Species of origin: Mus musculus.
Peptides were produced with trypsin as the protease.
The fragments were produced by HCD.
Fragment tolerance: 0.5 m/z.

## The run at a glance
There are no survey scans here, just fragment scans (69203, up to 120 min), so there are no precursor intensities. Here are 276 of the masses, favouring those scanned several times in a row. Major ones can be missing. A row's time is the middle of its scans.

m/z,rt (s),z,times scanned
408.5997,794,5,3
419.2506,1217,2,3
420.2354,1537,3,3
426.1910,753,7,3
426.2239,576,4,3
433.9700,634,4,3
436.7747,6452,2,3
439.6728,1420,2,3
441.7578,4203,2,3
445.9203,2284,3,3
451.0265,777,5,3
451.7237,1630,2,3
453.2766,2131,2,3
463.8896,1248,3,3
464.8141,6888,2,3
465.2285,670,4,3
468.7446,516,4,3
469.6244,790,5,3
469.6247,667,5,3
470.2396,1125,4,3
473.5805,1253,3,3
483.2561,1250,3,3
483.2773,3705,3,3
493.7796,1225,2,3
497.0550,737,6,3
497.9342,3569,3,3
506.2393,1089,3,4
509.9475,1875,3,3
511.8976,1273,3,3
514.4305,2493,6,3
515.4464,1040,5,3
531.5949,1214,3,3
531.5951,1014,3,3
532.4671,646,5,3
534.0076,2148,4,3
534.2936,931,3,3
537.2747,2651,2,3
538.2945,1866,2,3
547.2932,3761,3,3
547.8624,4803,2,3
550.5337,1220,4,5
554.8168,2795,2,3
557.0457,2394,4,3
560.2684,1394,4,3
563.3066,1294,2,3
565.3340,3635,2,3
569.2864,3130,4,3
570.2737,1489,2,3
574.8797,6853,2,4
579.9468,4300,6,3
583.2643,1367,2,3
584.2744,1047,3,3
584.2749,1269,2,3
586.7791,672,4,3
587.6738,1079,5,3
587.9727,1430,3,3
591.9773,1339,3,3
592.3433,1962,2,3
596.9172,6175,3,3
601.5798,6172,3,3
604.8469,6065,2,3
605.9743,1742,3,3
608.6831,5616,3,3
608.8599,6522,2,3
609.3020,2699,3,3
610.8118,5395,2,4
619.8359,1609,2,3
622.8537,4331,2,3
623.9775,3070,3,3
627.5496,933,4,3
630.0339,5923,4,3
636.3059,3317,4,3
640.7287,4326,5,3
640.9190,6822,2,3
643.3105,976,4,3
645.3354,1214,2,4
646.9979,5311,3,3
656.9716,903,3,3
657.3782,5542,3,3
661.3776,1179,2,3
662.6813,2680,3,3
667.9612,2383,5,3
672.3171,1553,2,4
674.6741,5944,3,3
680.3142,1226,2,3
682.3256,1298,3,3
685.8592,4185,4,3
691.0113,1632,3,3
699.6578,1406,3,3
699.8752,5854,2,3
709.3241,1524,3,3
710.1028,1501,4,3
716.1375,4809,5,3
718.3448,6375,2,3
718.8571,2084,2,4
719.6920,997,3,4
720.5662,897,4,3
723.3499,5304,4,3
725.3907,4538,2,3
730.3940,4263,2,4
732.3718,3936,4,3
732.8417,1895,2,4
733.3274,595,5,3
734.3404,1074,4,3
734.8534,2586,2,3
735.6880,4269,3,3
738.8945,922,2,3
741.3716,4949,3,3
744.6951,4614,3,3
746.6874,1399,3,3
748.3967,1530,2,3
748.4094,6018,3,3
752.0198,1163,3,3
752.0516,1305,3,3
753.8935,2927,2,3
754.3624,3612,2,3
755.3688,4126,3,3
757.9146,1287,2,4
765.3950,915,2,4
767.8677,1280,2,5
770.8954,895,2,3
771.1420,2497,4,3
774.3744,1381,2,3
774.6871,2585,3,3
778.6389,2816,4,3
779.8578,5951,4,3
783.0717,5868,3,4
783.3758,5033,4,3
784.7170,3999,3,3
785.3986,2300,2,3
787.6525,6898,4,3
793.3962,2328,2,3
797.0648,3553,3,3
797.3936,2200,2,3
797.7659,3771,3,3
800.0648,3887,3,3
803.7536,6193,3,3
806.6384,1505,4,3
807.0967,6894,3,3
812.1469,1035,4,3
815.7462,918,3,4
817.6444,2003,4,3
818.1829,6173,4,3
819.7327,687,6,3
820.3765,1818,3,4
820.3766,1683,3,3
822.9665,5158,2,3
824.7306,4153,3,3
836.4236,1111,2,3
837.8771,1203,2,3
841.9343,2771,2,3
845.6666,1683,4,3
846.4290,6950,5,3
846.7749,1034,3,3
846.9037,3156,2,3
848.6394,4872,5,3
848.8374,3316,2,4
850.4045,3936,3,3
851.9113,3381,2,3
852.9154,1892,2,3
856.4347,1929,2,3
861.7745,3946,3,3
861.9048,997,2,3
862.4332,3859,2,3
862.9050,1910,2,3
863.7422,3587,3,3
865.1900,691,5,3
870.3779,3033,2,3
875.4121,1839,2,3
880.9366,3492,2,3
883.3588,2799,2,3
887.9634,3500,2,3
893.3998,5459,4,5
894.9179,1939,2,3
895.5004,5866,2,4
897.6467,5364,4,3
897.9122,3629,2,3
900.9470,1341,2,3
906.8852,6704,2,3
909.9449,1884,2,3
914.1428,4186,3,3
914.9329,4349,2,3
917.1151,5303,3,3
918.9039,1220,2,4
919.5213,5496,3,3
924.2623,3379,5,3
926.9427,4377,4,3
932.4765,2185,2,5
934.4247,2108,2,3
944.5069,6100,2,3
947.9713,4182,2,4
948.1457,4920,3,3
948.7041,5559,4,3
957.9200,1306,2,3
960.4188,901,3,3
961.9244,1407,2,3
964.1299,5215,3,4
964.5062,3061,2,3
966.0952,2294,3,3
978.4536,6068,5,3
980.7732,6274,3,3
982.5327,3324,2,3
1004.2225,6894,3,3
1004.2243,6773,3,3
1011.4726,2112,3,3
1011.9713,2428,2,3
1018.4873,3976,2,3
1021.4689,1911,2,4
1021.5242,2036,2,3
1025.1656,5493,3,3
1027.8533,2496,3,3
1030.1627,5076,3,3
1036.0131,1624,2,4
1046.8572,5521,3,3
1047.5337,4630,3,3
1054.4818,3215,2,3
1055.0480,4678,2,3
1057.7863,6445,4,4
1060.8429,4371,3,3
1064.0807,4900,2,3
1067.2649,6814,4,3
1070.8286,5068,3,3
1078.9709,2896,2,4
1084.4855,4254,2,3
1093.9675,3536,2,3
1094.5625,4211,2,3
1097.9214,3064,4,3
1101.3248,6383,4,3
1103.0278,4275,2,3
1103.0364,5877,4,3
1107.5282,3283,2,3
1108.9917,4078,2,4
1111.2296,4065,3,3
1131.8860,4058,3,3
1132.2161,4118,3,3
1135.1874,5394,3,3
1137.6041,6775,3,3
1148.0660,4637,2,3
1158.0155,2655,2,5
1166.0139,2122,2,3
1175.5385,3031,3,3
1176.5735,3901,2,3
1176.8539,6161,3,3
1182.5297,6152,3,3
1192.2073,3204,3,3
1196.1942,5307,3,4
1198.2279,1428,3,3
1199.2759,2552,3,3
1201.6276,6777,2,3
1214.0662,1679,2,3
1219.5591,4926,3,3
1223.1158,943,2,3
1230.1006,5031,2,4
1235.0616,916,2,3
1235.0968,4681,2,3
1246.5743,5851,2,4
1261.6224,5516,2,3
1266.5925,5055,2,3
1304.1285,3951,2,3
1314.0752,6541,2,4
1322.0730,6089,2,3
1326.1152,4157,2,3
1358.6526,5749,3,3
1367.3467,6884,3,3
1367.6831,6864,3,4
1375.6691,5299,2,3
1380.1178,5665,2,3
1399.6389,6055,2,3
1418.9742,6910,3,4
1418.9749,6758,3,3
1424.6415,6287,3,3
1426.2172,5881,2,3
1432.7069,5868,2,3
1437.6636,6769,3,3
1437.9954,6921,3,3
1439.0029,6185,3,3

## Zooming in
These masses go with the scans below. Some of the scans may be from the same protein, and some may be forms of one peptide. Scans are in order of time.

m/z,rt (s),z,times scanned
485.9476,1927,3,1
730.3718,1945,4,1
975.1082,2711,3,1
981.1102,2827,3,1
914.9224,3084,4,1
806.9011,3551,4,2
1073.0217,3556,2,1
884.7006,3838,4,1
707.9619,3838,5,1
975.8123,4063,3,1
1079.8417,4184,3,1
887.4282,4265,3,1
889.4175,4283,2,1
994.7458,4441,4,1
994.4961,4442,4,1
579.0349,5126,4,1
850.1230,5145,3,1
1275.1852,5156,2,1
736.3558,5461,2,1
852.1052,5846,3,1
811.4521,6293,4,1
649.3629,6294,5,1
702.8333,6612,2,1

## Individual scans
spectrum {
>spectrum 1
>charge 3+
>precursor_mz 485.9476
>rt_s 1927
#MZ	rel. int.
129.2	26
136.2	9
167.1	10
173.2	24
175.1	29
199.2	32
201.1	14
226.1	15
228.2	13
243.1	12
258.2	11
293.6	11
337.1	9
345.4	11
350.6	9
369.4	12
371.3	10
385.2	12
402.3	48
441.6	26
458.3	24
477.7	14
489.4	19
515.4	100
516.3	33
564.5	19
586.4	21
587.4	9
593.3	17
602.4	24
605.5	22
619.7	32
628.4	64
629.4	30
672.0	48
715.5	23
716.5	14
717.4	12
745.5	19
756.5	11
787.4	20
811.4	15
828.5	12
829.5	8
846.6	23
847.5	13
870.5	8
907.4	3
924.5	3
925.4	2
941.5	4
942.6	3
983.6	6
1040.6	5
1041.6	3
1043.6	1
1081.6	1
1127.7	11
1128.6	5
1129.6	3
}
Fragment ions: {"y4": 515.4, "y5": 628.4, "y3": 402.3, "y4 isotope": 516.3, "y5 isotope": 629.4, "y1": 175.1, "b4": 458.3, "b3^2": 173.2, "b5": 586.4, "b7-17": 811.4, "y3-17": 385.2, "b7": 828.5, "b2": 258.2, "y6": 756.5, "b5^2": 293.6, "b6^2": 350.6, "b5 isotope": 587.4, "y7": 870.5, "b7 isotope": 829.5, "b8": 941.5, "b8-17": 924.5, "b8 isotope": 942.6, "b8-17 isotope": 925.4}
Call: KESLQNQLINIR
ID confidence: 99%
From: Pleckstrin homology domain-containing family A member 6 (Plekha6, Q7TQG1)

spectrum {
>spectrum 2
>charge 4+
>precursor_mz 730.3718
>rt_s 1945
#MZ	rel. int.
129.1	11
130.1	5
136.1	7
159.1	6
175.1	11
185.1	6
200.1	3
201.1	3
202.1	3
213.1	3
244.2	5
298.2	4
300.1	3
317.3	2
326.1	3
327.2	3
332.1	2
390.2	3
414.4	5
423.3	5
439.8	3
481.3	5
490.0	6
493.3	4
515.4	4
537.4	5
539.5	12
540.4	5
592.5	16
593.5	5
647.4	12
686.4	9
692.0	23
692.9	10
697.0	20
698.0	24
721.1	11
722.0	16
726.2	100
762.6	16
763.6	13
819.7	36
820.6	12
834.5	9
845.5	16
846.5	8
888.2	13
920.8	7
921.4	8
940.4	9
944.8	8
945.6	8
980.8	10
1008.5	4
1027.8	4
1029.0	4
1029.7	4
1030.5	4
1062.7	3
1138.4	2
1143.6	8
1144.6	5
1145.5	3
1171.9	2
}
Fragment ions: {"y14^2": 819.7, "b13^2": 698.0, "y18^3": 692.0, "y12^2": 697.0, "y15^3": 592.5, "b8": 845.5, "y13^2": 762.6, "y15^2": 888.2, "y9^2": 539.5, "y11^2 or b18^3": 647.4, "a1": 129.1, "y1": 175.1, "y17^2": 980.8, "b9-18": 940.4, "y16^2": 944.8, "b11": 1143.6, "b8 isotope": 846.5, "y8^2": 490.0, "y4-18": 481.3, "b11 isotope": 1144.6, "b2": 244.2, "b8^2": 423.3, "b10": 1029.7, "b10^2": 515.4, "b3-17": 298.2, "y20^2": 1138.4}
Call: RSATINSDIANHNMVSEVPPERPNIR isolated at M+1
ID confidence: 60%
Not ruled out: RSATINSDIAN[+0.9840]HNMVSEVPPERPNIR 15%; RSATINSDIANHN[+0.9840]MVSEVPPERPNIR 15%
From: Pleckstrin homology domain-containing family A member 6 (Plekha6, Q7TQG1)

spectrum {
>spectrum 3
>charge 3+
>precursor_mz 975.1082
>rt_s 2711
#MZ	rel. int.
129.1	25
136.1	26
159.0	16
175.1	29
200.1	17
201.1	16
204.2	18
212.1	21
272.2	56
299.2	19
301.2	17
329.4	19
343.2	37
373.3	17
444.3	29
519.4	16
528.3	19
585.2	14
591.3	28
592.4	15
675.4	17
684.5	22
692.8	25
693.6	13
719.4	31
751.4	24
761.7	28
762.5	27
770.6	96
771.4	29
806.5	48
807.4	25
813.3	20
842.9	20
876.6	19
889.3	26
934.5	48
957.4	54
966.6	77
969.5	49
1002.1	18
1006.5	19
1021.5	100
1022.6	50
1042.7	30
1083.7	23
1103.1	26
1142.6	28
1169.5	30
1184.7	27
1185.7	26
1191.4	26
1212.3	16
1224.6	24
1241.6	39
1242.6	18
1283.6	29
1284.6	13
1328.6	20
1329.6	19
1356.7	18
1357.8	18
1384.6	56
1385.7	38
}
Fragment ions: {"y9": 1021.5, "y14^2": 770.6, "b13": 1384.6, "y2": 272.2, "y9 isotope": 1022.6, "parent-18^3": 969.5, "y8": 934.5, "y7": 806.5, "y11": 1241.6, "b13 isotope": 1385.7, "y3": 343.2, "y6": 719.4, "b11": 1169.5, "y1": 175.1, "b12": 1283.6, "y4": 444.3, "y5": 591.3, "y10": 1184.7, "imm(Y)": 136.1, "b21^2": 1103.1, "b13^2": 692.8, "y7 isotope": 807.4, "y11-17": 1224.6, "b7": 751.4, "y12": 1328.6, "y12 isotope": 1329.6, "y11 isotope": 1242.6, "b11^2": 585.2, "b12 isotope": 1284.6}
Call: GGYD[-18.0106]GYRPSFSNTPNSGYSQSQFTAPR
ID confidence: 60%
Not ruled out: GGYDGYRPSFS[-18.0106]NTPNSGYSQSQFTAPR 10%; GGYDGYRPS[-18.0106]FSNTPNSGYSQSQFTAPR 10%
From: Caprin-1 (Caprin1, Q60865), if the peptide is right

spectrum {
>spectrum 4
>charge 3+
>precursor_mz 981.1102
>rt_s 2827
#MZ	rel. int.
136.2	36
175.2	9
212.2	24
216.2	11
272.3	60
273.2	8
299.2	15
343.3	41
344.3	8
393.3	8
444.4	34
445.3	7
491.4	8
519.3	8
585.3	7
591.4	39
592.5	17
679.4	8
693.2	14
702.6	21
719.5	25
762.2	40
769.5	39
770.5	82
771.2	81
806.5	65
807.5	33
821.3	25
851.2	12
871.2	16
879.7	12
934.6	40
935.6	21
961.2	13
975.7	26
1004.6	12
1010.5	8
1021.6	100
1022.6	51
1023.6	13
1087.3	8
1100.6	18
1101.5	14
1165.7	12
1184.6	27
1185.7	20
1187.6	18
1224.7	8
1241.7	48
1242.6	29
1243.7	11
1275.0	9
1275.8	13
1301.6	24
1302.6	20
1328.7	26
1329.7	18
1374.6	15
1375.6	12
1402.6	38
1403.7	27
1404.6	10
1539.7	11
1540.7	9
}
Fragment ions: {"y9": 1021.6, "y14^2": 770.5, "y7": 806.5, "y2": 272.3, "y9 isotope": 1022.6, "y11": 1241.7, "y3": 343.3, "y8": 934.6, "b7": 769.5, "y5": 591.4, "b13": 1402.6, "imm(Y)": 136.2, "y4": 444.4, "y11 isotope": 1242.6, "y10": 1184.6, "b13 isotope": 1403.7, "y12": 1328.7, "y15^2": 821.3, "y6": 719.5, "b12": 1301.6, "y8 isotope": 935.6, "b12 isotope": 1302.6, "y10 isotope": 1185.7, "b10": 1100.6, "y12 isotope": 1329.7, "b11": 1187.6, "y5 isotope": 592.5, "b10 isotope": 1101.5, "b18^2": 961.2, "b19^2 or y9-17": 1004.6, "b17^2": 879.7, "b16^2": 851.2, "y14": 1539.7, "y1": 175.2, "y14 isotope": 1540.7, "y20^2": 1087.3, "y11-17": 1224.7, "b4": 393.3, "y4 isotope": 445.3, "a6": 585.3}
Call: GGYDGYRPSFSNTPNSGYSQSQFTAPR
ID confidence: 99%
From: Caprin-1 (Caprin1, Q60865)

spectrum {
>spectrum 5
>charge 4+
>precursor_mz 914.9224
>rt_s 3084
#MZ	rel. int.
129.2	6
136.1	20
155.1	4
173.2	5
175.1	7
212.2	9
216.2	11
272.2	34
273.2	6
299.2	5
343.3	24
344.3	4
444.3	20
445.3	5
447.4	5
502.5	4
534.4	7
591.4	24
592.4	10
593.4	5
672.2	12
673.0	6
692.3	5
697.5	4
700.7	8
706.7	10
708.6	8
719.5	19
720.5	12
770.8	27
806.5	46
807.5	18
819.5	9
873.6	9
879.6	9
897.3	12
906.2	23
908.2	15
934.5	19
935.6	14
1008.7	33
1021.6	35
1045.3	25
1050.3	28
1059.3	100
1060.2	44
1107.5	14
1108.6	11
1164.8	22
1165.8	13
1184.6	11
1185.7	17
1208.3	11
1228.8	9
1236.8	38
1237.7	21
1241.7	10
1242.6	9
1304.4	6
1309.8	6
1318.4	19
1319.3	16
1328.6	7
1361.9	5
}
Fragment ions: none
Call: no confident match

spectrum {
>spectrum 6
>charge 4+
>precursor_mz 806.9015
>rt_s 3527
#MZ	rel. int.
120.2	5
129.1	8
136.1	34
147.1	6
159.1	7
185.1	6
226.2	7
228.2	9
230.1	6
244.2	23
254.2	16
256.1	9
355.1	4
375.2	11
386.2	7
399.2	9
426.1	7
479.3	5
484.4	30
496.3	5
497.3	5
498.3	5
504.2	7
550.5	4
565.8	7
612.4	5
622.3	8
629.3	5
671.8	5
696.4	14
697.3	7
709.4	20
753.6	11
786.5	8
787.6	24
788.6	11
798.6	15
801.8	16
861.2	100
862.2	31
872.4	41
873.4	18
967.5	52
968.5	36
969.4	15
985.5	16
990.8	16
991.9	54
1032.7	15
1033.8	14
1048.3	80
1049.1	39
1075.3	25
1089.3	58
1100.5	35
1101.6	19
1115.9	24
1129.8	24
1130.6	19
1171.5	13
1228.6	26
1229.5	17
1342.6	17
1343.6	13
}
Fragment ions: {"b15^2": 861.2, "b18^2": 1048.3, "y9": 967.5, "y9 isotope": 968.5, "imm(Y)": 136.1, "y9^2": 484.4, "b19^2": 1129.8, "b14^2": 787.6, "y2-18": 244.2, "b6-18": 709.4, "b17^2": 990.8, "y6": 696.4, "y21^2": 1171.5, "b19^3": 753.6, "y3": 399.2, "y1-18": 129.1, "y10^2": 565.8, "y6 isotope": 697.3, "y1": 147.1, "imm(F)": 120.2, "b5": 612.4}
Call: YDYLGDRRPVPAGLFPYNYPSSPTVHDK
ID confidence: 90%
From: Pleckstrin homology domain-containing family A member 6 (Plekha6, Q7TQG1)

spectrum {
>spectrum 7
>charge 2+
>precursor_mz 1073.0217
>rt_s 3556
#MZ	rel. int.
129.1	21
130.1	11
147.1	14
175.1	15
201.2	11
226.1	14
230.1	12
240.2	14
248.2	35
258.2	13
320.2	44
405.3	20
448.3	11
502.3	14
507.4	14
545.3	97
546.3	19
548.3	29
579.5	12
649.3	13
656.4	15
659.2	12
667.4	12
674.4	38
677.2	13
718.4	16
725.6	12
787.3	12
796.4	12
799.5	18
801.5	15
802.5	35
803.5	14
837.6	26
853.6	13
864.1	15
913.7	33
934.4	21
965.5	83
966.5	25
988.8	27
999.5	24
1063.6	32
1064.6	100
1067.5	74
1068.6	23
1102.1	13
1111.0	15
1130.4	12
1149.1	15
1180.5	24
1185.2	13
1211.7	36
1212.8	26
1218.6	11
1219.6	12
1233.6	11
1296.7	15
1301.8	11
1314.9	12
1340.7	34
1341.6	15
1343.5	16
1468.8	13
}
Fragment ions: {"y9": 1064.6, "y5": 545.3, "y8": 965.5, "b3": 320.2, "y6": 674.4, "y10": 1211.7, "y7": 802.5, "y2": 248.2, "y11": 1340.7, "y15^2": 913.7, "b5": 548.3, "y10 isotope": 1212.8, "y8 isotope": 966.5, "y17^2": 999.5, "b10": 1180.5, "y1-18": 129.1, "b8": 934.4, "a4": 405.3, "y5 isotope": 546.3, "y13^2": 799.5, "b11": 1343.5, "y11 isotope": 1341.6, "y6-18": 656.4, "y7 isotope": 803.5, "y1": 147.1, "y12": 1468.8, "a6": 649.3, "b6": 677.2, "b7-18": 787.3, "b6-18": 659.2, "y2-18": 230.1, "y4": 448.3}
Call: FGDLDEQEFVYKEPSITK
ID confidence: 99%
From: Dedicator of cytokinesis protein 6 (Dock6, Q8VDR9)

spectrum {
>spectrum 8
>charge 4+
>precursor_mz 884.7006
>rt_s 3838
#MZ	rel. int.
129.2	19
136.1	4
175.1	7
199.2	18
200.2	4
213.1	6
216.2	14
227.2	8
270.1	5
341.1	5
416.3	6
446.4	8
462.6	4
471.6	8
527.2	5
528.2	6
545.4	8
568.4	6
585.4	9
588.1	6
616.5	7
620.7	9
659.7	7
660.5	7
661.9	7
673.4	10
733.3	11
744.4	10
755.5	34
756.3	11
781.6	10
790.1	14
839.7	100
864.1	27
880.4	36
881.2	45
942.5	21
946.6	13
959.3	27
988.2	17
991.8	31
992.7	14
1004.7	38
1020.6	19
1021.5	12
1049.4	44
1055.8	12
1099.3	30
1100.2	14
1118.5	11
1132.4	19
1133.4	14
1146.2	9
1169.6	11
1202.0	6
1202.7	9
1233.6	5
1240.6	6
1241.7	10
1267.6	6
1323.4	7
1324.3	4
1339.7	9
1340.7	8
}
Fragment ions: {"b22^3": 839.7, "parent-18^4": 880.4, "y16^2": 991.8, "y18^2": 1099.3, "y8": 1020.6, "b17^2": 988.2, "y20^3": 790.1, "y8 isotope": 1021.5, "y17^2": 1055.8, "y18^3": 733.3, "b10": 1169.6, "y5": 673.4, "y6": 744.4, "y13^2": 781.6, "y21^2": 1241.7, "b12": 1339.7, "b11^2": 620.7, "b10^2": 585.4, "y4": 545.4, "y7^2": 446.4, "b8^2": 471.6, "b12 isotope": 1340.7, "b23^2": 1323.4, "y1": 175.1, "b11": 1240.6, "y3": 416.3, "b21^2": 1202.0, "y4-18": 527.2, "imm(Y)": 136.1}
Call: GERLNQDQLDAVSKYQEVTNNLEFAKELQR
ID confidence: 99%
From: Caprin-1 (Caprin1, Q60865)

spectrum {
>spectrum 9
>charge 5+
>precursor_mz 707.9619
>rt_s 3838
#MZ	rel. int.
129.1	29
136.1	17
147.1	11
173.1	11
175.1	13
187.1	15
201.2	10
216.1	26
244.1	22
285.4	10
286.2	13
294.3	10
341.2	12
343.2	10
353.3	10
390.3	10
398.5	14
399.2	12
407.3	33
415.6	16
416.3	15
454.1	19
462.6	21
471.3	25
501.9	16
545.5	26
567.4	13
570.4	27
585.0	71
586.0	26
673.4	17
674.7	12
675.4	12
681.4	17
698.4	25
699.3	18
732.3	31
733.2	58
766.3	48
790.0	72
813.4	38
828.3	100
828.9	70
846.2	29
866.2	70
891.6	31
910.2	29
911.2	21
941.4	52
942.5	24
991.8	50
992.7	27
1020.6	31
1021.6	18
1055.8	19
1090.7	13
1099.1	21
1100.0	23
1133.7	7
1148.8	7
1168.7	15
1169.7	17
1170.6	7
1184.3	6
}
The same neutral mass as scan 8, in a different charge state and at about the same time. The peaks in common include that scan's y4, y5, y8, y16^2, y17^2, y18^2, y18^3 and y20^3.
Fragment ions: {"y21^3": 828.3, "y20^3": 790.0, "y22^3": 866.2, "y18^3": 733.2, "b8": 941.4, "y16^2": 991.8, "y19^3": 766.3, "b7": 813.4, "b7^2": 407.3, "y7": 891.6, "y12^2": 732.3, "y8": 1020.6, "y15^2": 910.2, "y14^2": 846.2, "b5": 570.4, "y4": 545.5, "b8^2": 471.3, "b6": 698.4, "b8 isotope": 942.5, "y18^2": 1099.1, "y17^2": 1055.8, "y8 isotope": 1021.6, "b6-17 or y11^2": 681.4, "y5": 673.4, "b10": 1169.7, "imm(Y)": 136.1, "b2": 187.1, "y3": 416.3, "y1": 175.1, "b3": 343.2, "y19^2": 1148.8, "b10 isotope": 1170.6, "y9": 1133.7, "y20^2": 1184.3}
Call: GERLNQDQLDAVSKYQEVTNNLEFAKELQR
ID confidence: 99%
From: Caprin-1 (Caprin1, Q60865)

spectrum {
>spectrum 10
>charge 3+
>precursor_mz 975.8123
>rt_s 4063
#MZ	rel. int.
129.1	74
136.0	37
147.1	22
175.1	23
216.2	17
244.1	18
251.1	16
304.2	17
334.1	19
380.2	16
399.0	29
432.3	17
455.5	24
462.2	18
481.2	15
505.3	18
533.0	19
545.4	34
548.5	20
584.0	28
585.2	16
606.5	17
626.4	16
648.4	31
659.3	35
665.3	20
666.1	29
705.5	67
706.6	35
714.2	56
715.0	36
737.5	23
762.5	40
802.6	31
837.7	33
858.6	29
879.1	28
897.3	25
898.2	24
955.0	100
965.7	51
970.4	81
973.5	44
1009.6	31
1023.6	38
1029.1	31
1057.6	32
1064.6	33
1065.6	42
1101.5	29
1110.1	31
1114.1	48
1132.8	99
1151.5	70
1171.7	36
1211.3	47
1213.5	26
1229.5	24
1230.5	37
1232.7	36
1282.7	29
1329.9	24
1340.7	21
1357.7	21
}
Compared with scan 7, this peptide measures about 780.39 Da heavier. Shared peaks include scan 7's y1, y5, y7, y8, y9 and y11.
Fragment ions: {"a2 or y1-18": 129.1, "y19^2": 1151.5, "y8": 965.7, "imm(Y)": 136.0, "y21^2": 1230.5, "y5": 545.4, "y9": 1064.6, "y7": 802.6, "b11": 1213.5, "y1": 147.1, "y11": 1340.7, "b12^2": 665.3, "y9^2": 533.0, "b3": 304.2, "y10^2": 606.5}
Call: VGFYGTRFGDLDEQEFVYKEPSITK
ID confidence: 99%
From: Dedicator of cytokinesis protein 6 (Dock6, Q8VDR9)

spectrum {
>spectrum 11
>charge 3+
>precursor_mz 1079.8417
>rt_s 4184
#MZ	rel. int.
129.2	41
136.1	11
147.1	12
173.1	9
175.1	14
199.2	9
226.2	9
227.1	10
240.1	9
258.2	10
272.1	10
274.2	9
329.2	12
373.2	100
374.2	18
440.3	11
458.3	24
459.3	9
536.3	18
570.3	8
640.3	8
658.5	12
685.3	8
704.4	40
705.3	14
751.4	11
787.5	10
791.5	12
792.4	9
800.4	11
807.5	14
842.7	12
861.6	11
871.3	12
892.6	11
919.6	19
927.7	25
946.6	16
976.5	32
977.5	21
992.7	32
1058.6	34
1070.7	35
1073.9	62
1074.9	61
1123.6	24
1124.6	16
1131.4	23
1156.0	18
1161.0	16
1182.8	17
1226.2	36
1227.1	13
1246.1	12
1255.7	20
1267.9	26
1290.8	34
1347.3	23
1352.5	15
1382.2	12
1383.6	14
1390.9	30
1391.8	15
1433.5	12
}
Fragment ions: {"y3": 373.2, "parent-18^3": 1073.9, "y1-18": 129.2, "y6": 704.4, "y22^2": 1226.2, "y23^2": 1290.8, "b10": 1058.6, "b18^2": 992.7, "y9": 976.5, "y25^2": 1390.9, "b23^2": 1267.9, "y25^3 or b17^2": 927.7, "y10": 1123.6, "b4": 458.3, "y24^2": 1347.3, "b20^2": 1131.4, "y9 isotope": 977.5, "y8": 919.6, "y3 isotope": 374.2, "y4": 536.3, "y21^2": 1182.8, "y10 isotope": 1124.6, "y6 isotope": 705.3, "y12": 1383.6, "b26^2": 1433.5, "b16^2": 871.3, "b6": 658.5, "y1": 147.1, "b3": 329.2, "imm(Y)": 136.1, "b4-18": 440.3, "b7": 787.5, "y2-18": 258.2, "b4 isotope": 459.3, "a2": 173.1, "b6-18": 640.3}
Call: AEKESLESALMGTHQELEMFGSQPAYPEK
ID confidence: 99%
From: Pleckstrin homology domain-containing family A member 6 (Plekha6, Q7TQG1)

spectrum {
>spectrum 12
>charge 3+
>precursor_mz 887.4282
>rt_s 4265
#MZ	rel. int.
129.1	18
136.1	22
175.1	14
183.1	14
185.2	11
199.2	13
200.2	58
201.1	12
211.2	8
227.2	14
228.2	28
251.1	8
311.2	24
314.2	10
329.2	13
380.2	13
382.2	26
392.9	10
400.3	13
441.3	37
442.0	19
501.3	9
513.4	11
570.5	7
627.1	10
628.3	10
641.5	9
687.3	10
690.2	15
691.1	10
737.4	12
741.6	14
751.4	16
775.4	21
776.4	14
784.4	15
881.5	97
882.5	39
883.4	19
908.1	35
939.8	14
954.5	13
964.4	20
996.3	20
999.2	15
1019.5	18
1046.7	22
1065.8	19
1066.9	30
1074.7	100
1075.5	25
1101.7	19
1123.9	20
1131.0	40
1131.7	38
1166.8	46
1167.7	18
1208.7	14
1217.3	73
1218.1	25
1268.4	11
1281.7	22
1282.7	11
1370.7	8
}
Fragment ions: {"y17^2": 1074.7, "parent-18^3": 881.5, "y20^2": 1217.3, "a2": 200.2, "y19^2": 1166.8, "y18^2": 1131.0, "y14^2": 908.1, "b2": 228.2, "b4-18": 382.2, "b3-18": 311.2, "imm(Y)": 136.1, "y6": 775.4, "y15^2": 964.4, "y8": 1019.5, "y1": 175.1, "y6 isotope": 776.4, "b3": 329.2, "b4": 400.3, "b5": 513.4, "y11": 1370.7, "b2-17": 211.2, "b6": 570.5}
Call: NLTAIGYIWEEHTIEDHFQTSR
ID confidence: 99%
From: Novel KRAB box and zinc finger, C2H2 type domain containing protein (Gm14295, A2BG91)

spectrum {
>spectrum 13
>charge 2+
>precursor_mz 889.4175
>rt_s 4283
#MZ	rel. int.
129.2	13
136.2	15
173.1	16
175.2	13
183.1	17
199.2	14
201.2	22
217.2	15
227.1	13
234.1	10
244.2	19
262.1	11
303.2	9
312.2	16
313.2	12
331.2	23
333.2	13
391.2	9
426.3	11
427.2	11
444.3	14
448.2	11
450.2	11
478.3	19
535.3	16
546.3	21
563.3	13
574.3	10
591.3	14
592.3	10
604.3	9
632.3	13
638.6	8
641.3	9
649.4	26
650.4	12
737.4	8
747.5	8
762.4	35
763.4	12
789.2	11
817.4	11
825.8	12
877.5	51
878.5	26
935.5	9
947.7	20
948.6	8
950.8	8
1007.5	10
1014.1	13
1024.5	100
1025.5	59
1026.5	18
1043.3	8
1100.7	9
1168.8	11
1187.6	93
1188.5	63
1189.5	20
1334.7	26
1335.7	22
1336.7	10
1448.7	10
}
Fragment ions: {"y9": 1024.5, "y10": 1187.6, "y10 isotope": 1188.5, "y9 isotope": 1025.5, "y8": 877.5, "y7": 762.4, "y6": 649.4, "y8 isotope": 878.5, "y11": 1334.7, "b2": 201.2, "y11 isotope": 1335.7, "b2-18": 183.1, "a2": 173.1, "b3-18": 312.2, "y5": 535.3, "imm(Y)": 136.2, "b5": 591.3, "b4": 444.3, "a5": 563.3, "y1-18": 129.2, "y6-17": 632.3, "y3": 333.2, "y7 isotope": 763.4, "y6 isotope": 650.4, "y4": 448.2, "b4-18": 426.3, "y9-17": 1007.5, "b5-17": 574.3, "y12": 1448.7, "b6-17": 737.4}
Call: ISENFYFDLNSDSVK
ID confidence: 99%
From: Dedicator of cytokinesis protein 6 (Dock6, Q8VDR9)

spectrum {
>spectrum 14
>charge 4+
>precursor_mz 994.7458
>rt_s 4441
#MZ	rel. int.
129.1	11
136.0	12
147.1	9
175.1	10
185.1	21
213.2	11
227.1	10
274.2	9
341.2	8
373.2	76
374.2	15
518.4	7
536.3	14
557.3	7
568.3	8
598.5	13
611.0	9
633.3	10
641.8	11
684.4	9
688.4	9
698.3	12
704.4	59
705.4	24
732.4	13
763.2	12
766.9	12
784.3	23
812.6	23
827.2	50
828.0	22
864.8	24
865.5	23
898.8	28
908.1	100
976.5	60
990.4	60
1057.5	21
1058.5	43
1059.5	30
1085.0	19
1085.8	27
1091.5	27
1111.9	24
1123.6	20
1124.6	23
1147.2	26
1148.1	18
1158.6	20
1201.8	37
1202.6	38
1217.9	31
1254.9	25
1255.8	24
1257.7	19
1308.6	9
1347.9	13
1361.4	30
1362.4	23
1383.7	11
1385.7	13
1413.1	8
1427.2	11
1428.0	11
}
Fragment ions: {"b24^3": 908.1, "y3": 373.2, "parent-18^4": 990.4, "y9": 976.5, "y6": 704.4, "b22^3": 827.2, "b32^3": 1201.8, "b24^2": 1361.4, "b16^2 or y24^3": 898.8, "b29^3": 1091.5, "y20^2": 1147.2, "b20^2": 1111.9, "y6 isotope": 705.4, "b21^3": 784.3, "a2": 185.1, "y10": 1123.6, "y3 isotope": 374.2, "y4": 536.3, "b10^2": 598.5, "imm(Y)": 136.0, "b13^2": 763.2, "b25^2": 1427.2, "y1-18": 129.1, "y12": 1383.7, "b2": 213.2, "y1": 147.1, "b3": 341.2, "y4-18": 518.4}
Call: LVQQLRAEKESLESALMGTHQELEMFGSQPAYPEK isolated at M+1
ID confidence: 85%
From: Pleckstrin homology domain-containing family A member 6 (Plekha6, Q7TQG1)

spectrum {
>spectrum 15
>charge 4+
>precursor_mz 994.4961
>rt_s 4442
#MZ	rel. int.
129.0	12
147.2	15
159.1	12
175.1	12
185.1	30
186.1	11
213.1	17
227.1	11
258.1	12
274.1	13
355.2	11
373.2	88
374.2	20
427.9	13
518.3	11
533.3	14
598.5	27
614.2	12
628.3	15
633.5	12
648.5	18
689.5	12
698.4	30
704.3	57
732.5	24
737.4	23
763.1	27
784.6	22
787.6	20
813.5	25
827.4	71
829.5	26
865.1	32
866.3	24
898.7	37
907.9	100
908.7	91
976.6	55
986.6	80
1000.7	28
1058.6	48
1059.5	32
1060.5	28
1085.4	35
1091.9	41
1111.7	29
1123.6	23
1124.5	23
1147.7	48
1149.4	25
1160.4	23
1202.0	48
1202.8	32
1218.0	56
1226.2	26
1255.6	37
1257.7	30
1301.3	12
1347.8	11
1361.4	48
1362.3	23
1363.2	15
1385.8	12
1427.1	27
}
Relative to scan 11, this peptide measures about 737.45 Da heavier. The peaks in common include that scan's y1, y3, y6, y9, y10 and y22^2. Moved by the same mass, divided by the ion's charge: scan 11's b18^2 to 1361.4 (b24^2 here).
Fragment ions: {"b24^3": 907.9, "y3": 373.2, "b22^3": 827.4, "y6": 704.3, "y9": 976.6, "b24^2": 1361.4, "b32^3": 1202.0, "b16^2 or y24^3": 898.7, "b23^3": 865.1, "b12^2": 698.4, "a2": 185.1, "b20^2": 1111.7, "b26^3": 1000.7, "b13^2": 763.1, "b10^2": 598.5, "b25^2": 1427.1, "y22^2": 1226.2, "y14^2": 813.5, "y10": 1123.6, "y3 isotope": 374.2, "b2": 213.1, "y1": 147.2, "y1-18": 129.0, "y2-18": 258.1, "y4-18": 518.3, "y3-18": 355.2}
Call: LVQQLRAEKESLESALMGTHQELEMFGSQPAYPEK
ID confidence: 99%
From: Pleckstrin homology domain-containing family A member 6 (Plekha6, Q7TQG1)

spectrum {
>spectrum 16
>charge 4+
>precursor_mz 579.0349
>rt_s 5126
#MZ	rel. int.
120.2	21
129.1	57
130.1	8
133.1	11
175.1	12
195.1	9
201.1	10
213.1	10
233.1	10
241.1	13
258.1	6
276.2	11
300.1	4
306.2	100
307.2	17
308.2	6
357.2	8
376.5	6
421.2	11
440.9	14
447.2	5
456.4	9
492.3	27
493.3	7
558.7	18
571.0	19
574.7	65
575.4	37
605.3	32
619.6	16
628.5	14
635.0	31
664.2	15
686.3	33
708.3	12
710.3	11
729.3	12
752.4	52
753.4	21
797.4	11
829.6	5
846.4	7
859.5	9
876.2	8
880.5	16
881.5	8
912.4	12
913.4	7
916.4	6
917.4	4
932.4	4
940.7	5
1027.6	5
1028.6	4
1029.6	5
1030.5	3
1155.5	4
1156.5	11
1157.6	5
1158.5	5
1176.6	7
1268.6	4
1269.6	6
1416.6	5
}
Fragment ions: {"y2": 306.2, "parent-18^4": 574.7, "y6": 752.4, "y17^3": 686.3, "y5": 605.3, "b11-18^2": 635.0, "y4": 492.3, "imm(F)": 120.2, "y6 isotope": 753.4, "y9^2": 571.0, "y7": 880.5, "y15^3 or y10-18^2": 619.6, "y10^2": 628.5, "y7^2": 440.9, "b2-17": 241.1, "y18^3": 729.3, "b8-17": 912.4, "y1": 175.1, "y3": 421.2, "b7-17": 797.4, "b10-17": 1156.5, "y7 isotope": 881.5, "y4 isotope": 493.3, "b8-17 isotope": 913.4, "b2": 258.1, "b11-17": 1269.6, "y8": 1027.6, "b10-17 isotope": 1157.6, "b12-17": 1416.6, "b10-18": 1155.5, "b11-18": 1268.6}
Call: QEAERLSDEDLFKFLADMR
ID confidence: 99%
From: Dedicator of cytokinesis protein 6 (Dock6, Q8VDR9)

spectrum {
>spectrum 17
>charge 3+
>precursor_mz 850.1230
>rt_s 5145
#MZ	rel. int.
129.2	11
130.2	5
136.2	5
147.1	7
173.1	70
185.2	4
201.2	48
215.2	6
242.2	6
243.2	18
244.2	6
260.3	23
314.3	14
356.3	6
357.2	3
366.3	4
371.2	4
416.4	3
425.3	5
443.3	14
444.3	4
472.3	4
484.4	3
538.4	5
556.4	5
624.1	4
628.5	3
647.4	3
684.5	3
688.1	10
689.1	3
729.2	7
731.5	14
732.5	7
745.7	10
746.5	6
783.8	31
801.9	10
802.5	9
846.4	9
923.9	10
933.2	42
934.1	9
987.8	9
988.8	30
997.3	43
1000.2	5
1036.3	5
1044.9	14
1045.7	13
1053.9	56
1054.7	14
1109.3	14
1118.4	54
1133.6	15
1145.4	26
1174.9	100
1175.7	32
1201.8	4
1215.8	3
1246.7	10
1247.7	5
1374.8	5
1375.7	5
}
Fragment ions: {"y20^2": 1174.9, "a2": 173.1, "y18^2": 1053.9, "y19^2": 1118.4, "b2": 201.2, "y17^2": 997.3, "y16^2": 933.2, "y20^3": 783.8, "b20^2": 1145.4, "y2": 260.3, "y2-17": 243.2, "y10": 1133.6, "y19-18^2": 1109.3, "y6": 731.5, "b4": 443.3, "b3": 314.3, "y1-18": 129.2, "y13^2": 745.7, "y12^2": 688.1, "y14^2": 801.9, "y11": 1246.7, "y7": 846.4, "y6 isotope": 732.5, "y1": 147.1, "y2-18": 242.2, "y11 isotope": 1247.7, "b5": 556.4, "y12": 1374.8, "b5-18": 538.4, "y12 isotope": 1375.7, "imm(Y)": 136.2, "b4-18": 425.3, "y11^2": 624.1, "y6^2": 366.3, "b21^2": 1201.8, "b4 isotope": 444.3, "b6": 684.5}
Call: TVLELQYVLDKLGDDDVRTDLK
ID confidence: 99%
From: Caprin-1 (Caprin1, Q60865)

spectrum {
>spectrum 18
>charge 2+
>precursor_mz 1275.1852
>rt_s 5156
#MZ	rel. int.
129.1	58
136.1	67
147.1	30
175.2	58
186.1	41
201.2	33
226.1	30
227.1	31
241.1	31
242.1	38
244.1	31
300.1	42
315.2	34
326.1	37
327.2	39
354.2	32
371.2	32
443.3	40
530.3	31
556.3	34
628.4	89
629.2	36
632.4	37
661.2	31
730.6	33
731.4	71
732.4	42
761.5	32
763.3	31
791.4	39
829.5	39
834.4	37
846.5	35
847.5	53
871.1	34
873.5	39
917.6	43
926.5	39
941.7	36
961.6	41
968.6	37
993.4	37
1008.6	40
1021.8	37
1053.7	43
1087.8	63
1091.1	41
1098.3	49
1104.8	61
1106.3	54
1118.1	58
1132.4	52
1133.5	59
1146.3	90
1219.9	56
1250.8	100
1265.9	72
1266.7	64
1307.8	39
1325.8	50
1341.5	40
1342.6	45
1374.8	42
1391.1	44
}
Fragment ions: {"parent-18^2": 1265.9, "y6": 731.4, "imm(Y)": 136.1, "y10": 1133.5, "y1-18": 129.1, "y19^2": 1118.1, "b7": 847.5, "y18^2": 1053.7, "y6 isotope": 732.4, "y12": 1374.8, "y8": 961.6, "b4": 443.3, "y5": 632.4, "y7": 846.5, "b5": 556.3, "b2": 201.2, "y1": 147.1}
Call: TVLELQYVLDKLGDDDVRTDLK isolated at M+1
ID confidence: 98%
From: Caprin-1 (Caprin1, Q60865)

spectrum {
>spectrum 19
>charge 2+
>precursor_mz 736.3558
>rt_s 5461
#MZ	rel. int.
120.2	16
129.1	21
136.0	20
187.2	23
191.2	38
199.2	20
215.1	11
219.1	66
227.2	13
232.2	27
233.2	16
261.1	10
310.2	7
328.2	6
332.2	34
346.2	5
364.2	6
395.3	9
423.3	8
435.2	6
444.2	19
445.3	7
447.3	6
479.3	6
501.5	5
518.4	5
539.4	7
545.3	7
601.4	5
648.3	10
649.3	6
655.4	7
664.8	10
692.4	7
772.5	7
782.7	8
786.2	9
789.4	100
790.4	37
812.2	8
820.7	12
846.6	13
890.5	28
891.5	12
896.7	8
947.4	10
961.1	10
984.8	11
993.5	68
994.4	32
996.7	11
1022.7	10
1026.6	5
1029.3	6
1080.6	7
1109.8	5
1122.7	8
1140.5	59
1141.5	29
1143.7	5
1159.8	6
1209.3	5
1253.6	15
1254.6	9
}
Fragment ions: {"y7": 789.4, "y9": 993.5, "b2": 219.1, "y10": 1140.5, "a2": 191.2, "y7 isotope": 790.4, "b3": 332.2, "y9 isotope": 994.4, "y10 isotope": 1141.5, "y8": 890.5, "y2": 232.2, "y4": 444.2, "imm(F)": 120.2, "y11": 1253.6, "y8 isotope": 891.5, "y2-17": 215.1, "y11 isotope": 1254.6, "y7^2": 395.3, "y5": 545.3, "y7-17": 772.5, "y6": 692.4, "a6": 655.4, "y4 isotope": 445.3, "b4": 479.3}
Call: AFLFCTPFTPDGR
ID confidence: 99%
From: Dedicator of cytokinesis protein 6 (Dock6, Q8VDR9)

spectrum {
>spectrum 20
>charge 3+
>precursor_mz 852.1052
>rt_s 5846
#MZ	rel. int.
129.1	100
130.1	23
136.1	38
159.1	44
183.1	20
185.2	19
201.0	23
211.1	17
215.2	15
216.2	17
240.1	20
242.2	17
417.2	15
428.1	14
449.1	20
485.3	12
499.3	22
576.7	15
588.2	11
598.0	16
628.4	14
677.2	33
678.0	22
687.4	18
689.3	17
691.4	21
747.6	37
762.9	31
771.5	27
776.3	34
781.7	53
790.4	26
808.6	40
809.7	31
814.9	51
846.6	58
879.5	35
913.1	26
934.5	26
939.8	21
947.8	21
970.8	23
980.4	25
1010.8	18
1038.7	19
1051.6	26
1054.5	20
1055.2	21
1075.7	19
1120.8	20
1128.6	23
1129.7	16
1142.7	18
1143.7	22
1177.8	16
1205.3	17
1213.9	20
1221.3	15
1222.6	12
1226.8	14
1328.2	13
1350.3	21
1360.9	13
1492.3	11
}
Fragment ions: none
Call: unidentified

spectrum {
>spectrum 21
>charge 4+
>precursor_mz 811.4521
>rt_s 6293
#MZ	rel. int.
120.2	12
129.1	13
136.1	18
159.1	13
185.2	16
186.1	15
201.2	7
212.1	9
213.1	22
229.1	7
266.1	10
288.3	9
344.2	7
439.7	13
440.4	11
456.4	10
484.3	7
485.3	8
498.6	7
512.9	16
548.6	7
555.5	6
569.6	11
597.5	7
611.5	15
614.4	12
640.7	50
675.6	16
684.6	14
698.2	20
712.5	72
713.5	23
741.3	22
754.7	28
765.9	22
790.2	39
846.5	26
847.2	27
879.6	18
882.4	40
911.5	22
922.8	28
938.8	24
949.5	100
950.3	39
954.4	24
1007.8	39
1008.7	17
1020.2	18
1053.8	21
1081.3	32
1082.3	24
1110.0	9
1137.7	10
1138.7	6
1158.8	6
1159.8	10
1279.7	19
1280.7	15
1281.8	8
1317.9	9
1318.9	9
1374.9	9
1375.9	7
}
Fragment ions: {"y12^2": 640.7, "y17^2": 882.4, "y15^2": 790.2, "y14^2": 754.7, "y16^2": 846.5, "y18^2": 938.8, "b6": 741.3, "b8": 911.5, "y20^2 or y10": 1053.8, "y13^2": 698.2, "y12": 1279.7, "b9^2": 512.9, "y12 isotope": 1280.7, "b12^2": 684.6, "y1-18 or b2^2": 129.1, "imm(F)": 120.2, "b10^2": 569.6, "b8^2": 456.4, "b10": 1137.7, "y21^2": 1110.0, "a2": 229.1, "b10 isotope": 1138.7}
Call: QQHFLSGLLLTELALALDPEAEGASLLHKK
ID confidence: 99%
From: Dedicator of cytokinesis protein 6 (Dock6, Q8VDR9)

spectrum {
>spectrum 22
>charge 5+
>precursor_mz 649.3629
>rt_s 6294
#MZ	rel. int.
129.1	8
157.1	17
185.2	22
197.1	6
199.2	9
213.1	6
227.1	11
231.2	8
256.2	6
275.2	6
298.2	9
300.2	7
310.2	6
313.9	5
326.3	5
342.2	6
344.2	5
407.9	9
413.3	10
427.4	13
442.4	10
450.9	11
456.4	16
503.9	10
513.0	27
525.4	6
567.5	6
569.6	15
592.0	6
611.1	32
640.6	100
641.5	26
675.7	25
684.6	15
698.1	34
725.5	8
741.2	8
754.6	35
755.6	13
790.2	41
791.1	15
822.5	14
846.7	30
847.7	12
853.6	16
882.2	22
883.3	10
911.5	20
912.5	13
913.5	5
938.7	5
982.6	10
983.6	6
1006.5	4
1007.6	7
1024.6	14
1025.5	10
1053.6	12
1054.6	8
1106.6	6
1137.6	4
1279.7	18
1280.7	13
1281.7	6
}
Same neutral mass as scan 21, in a different charge state and at about the same time. Shared peaks include that scan's y12, y12^2, y13^2, y14^2, y15^2, y16^2, y17^2 and y18^2.
Fragment ions: {"y12^2": 640.6, "y15^2": 790.2, "y14^2": 754.6, "y13^2": 698.1, "b11-18^2": 611.1, "y16^2": 846.7, "b9^2": 513.0, "y17^2": 882.2, "b8": 911.5, "y12": 1279.7, "y8": 853.6, "b8^2": 456.4, "b12^2": 684.6, "b10^2": 569.6, "b9": 1024.6, "y12 isotope": 1280.7, "y8^2": 427.4, "b8 isotope": 912.5, "y10": 1053.6, "b9 isotope": 1025.5, "y9 or b18^2": 982.6, "y10 isotope": 1054.6, "y6": 725.5, "b9-17": 1007.6, "y11^2": 592.0, "y4": 525.4, "y2": 275.2, "y18^2": 938.7, "b10": 1137.6, "b9-18": 1006.5}
Call: QQHFLSGLLLTELALALDPEAEGASLLHKK
ID confidence: 99%
From: Dedicator of cytokinesis protein 6 (Dock6, Q8VDR9)

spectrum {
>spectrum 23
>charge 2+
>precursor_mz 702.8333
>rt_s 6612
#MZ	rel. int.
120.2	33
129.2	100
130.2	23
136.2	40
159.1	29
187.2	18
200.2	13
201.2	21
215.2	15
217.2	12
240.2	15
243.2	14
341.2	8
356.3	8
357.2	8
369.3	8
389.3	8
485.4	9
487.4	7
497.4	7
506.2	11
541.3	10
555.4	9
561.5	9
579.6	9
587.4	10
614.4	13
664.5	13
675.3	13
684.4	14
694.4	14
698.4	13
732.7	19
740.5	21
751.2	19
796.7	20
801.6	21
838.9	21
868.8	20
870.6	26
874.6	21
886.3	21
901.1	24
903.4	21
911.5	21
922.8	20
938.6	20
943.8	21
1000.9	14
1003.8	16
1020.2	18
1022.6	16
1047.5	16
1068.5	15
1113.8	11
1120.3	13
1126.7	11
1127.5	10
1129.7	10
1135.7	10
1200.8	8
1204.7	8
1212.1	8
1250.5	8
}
Fragment ions: {"y6-18": 698.4, "b2": 217.2, "b11": 1129.7, "b4": 389.3, "y4-17": 487.4}
Call: ESGDDGQVIVETR
ID confidence: 90%
From: Myosin, heavy chain 15 (Myh15, E9Q264)

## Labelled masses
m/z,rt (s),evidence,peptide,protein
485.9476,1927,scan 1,KESLQNQLINIR,Plekha6
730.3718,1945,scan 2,RSATINSDIANHNMVSEVPPERPNIR isolated at M+1 (modification uncertain),Plekha6
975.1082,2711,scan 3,GGYD[-18.0106]GYRPSFSNTPNSGYSQSQFTAPR (uncertain),"Caprin1, if the peptide is right"
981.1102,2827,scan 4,GGYDGYRPSFSNTPNSGYSQSQFTAPR,Caprin1
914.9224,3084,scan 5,unknown,-
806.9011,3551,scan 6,YDYLGDRRPVPAGLFPYNYPSSPTVHDK,Plekha6
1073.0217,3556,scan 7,FGDLDEQEFVYKEPSITK,Dock6
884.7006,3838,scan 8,GERLNQDQLDAVSKYQEVTNNLEFAKELQR,Caprin1
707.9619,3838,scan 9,GERLNQDQLDAVSKYQEVTNNLEFAKELQR,Caprin1
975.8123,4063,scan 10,VGFYGTRFGDLDEQEFVYKEPSITK,Dock6
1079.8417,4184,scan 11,AEKESLESALMGTHQELEMFGSQPAYPEK,Plekha6
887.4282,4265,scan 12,NLTAIGYIWEEHTIEDHFQTSR,"Novel KRAB box and zinc finger, C2H2 type domain containing protein (A2BG91)"
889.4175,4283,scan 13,ISENFYFDLNSDSVK,Dock6
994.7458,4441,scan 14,LVQQLRAEKESLESALMGTHQELEMFGSQPAYPEK isolated at M+1,Plekha6
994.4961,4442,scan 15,LVQQLRAEKESLESALMGTHQELEMFGSQPAYPEK,Plekha6
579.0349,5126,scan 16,QEAERLSDEDLFKFLADMR,Dock6
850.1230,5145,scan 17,TVLELQYVLDKLGDDDVRTDLK,Caprin1
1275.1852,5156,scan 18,TVLELQYVLDKLGDDDVRTDLK isolated at M+1,Caprin1
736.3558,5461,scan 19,AFLFCTPFTPDGR,Dock6
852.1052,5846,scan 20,unknown,-
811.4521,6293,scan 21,QQHFLSGLLLTELALALDPEAEGASLLHKK,Dock6
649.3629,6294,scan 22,QQHFLSGLLLTELALALDPEAEGASLLHKK,Dock6
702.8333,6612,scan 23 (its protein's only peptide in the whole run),ESGDDGQVIVETR,Myh15 (rests on one peptide)

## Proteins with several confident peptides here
- Scans 1, 2, 6, 11, 14 and 15: 5 peptides of Pleckstrin homology domain-containing family A member 6 (Plekha6, Q7TQG1). These scans cover residues 9-34, 509-536, 624-658 and 663-674 of its 1173 residues.
- Scans 4, 8, 9, 17 and 18: 3 peptides of Caprin-1 (Caprin1, Q60865). These scans cover residues 83-112, 146-167 and 632-658 of its 707 residues. Scan 3 may belong here too.
- Scans 7, 10, 13, 16, 19, 21 and 22: 6 peptides of Dedicator of cytokinesis protein 6 (Dock6, Q8VDR9). These scans cover residues 292-306, 460-478, 1138-1167, 1787-1811 and 1882-1894 of its 2080 residues.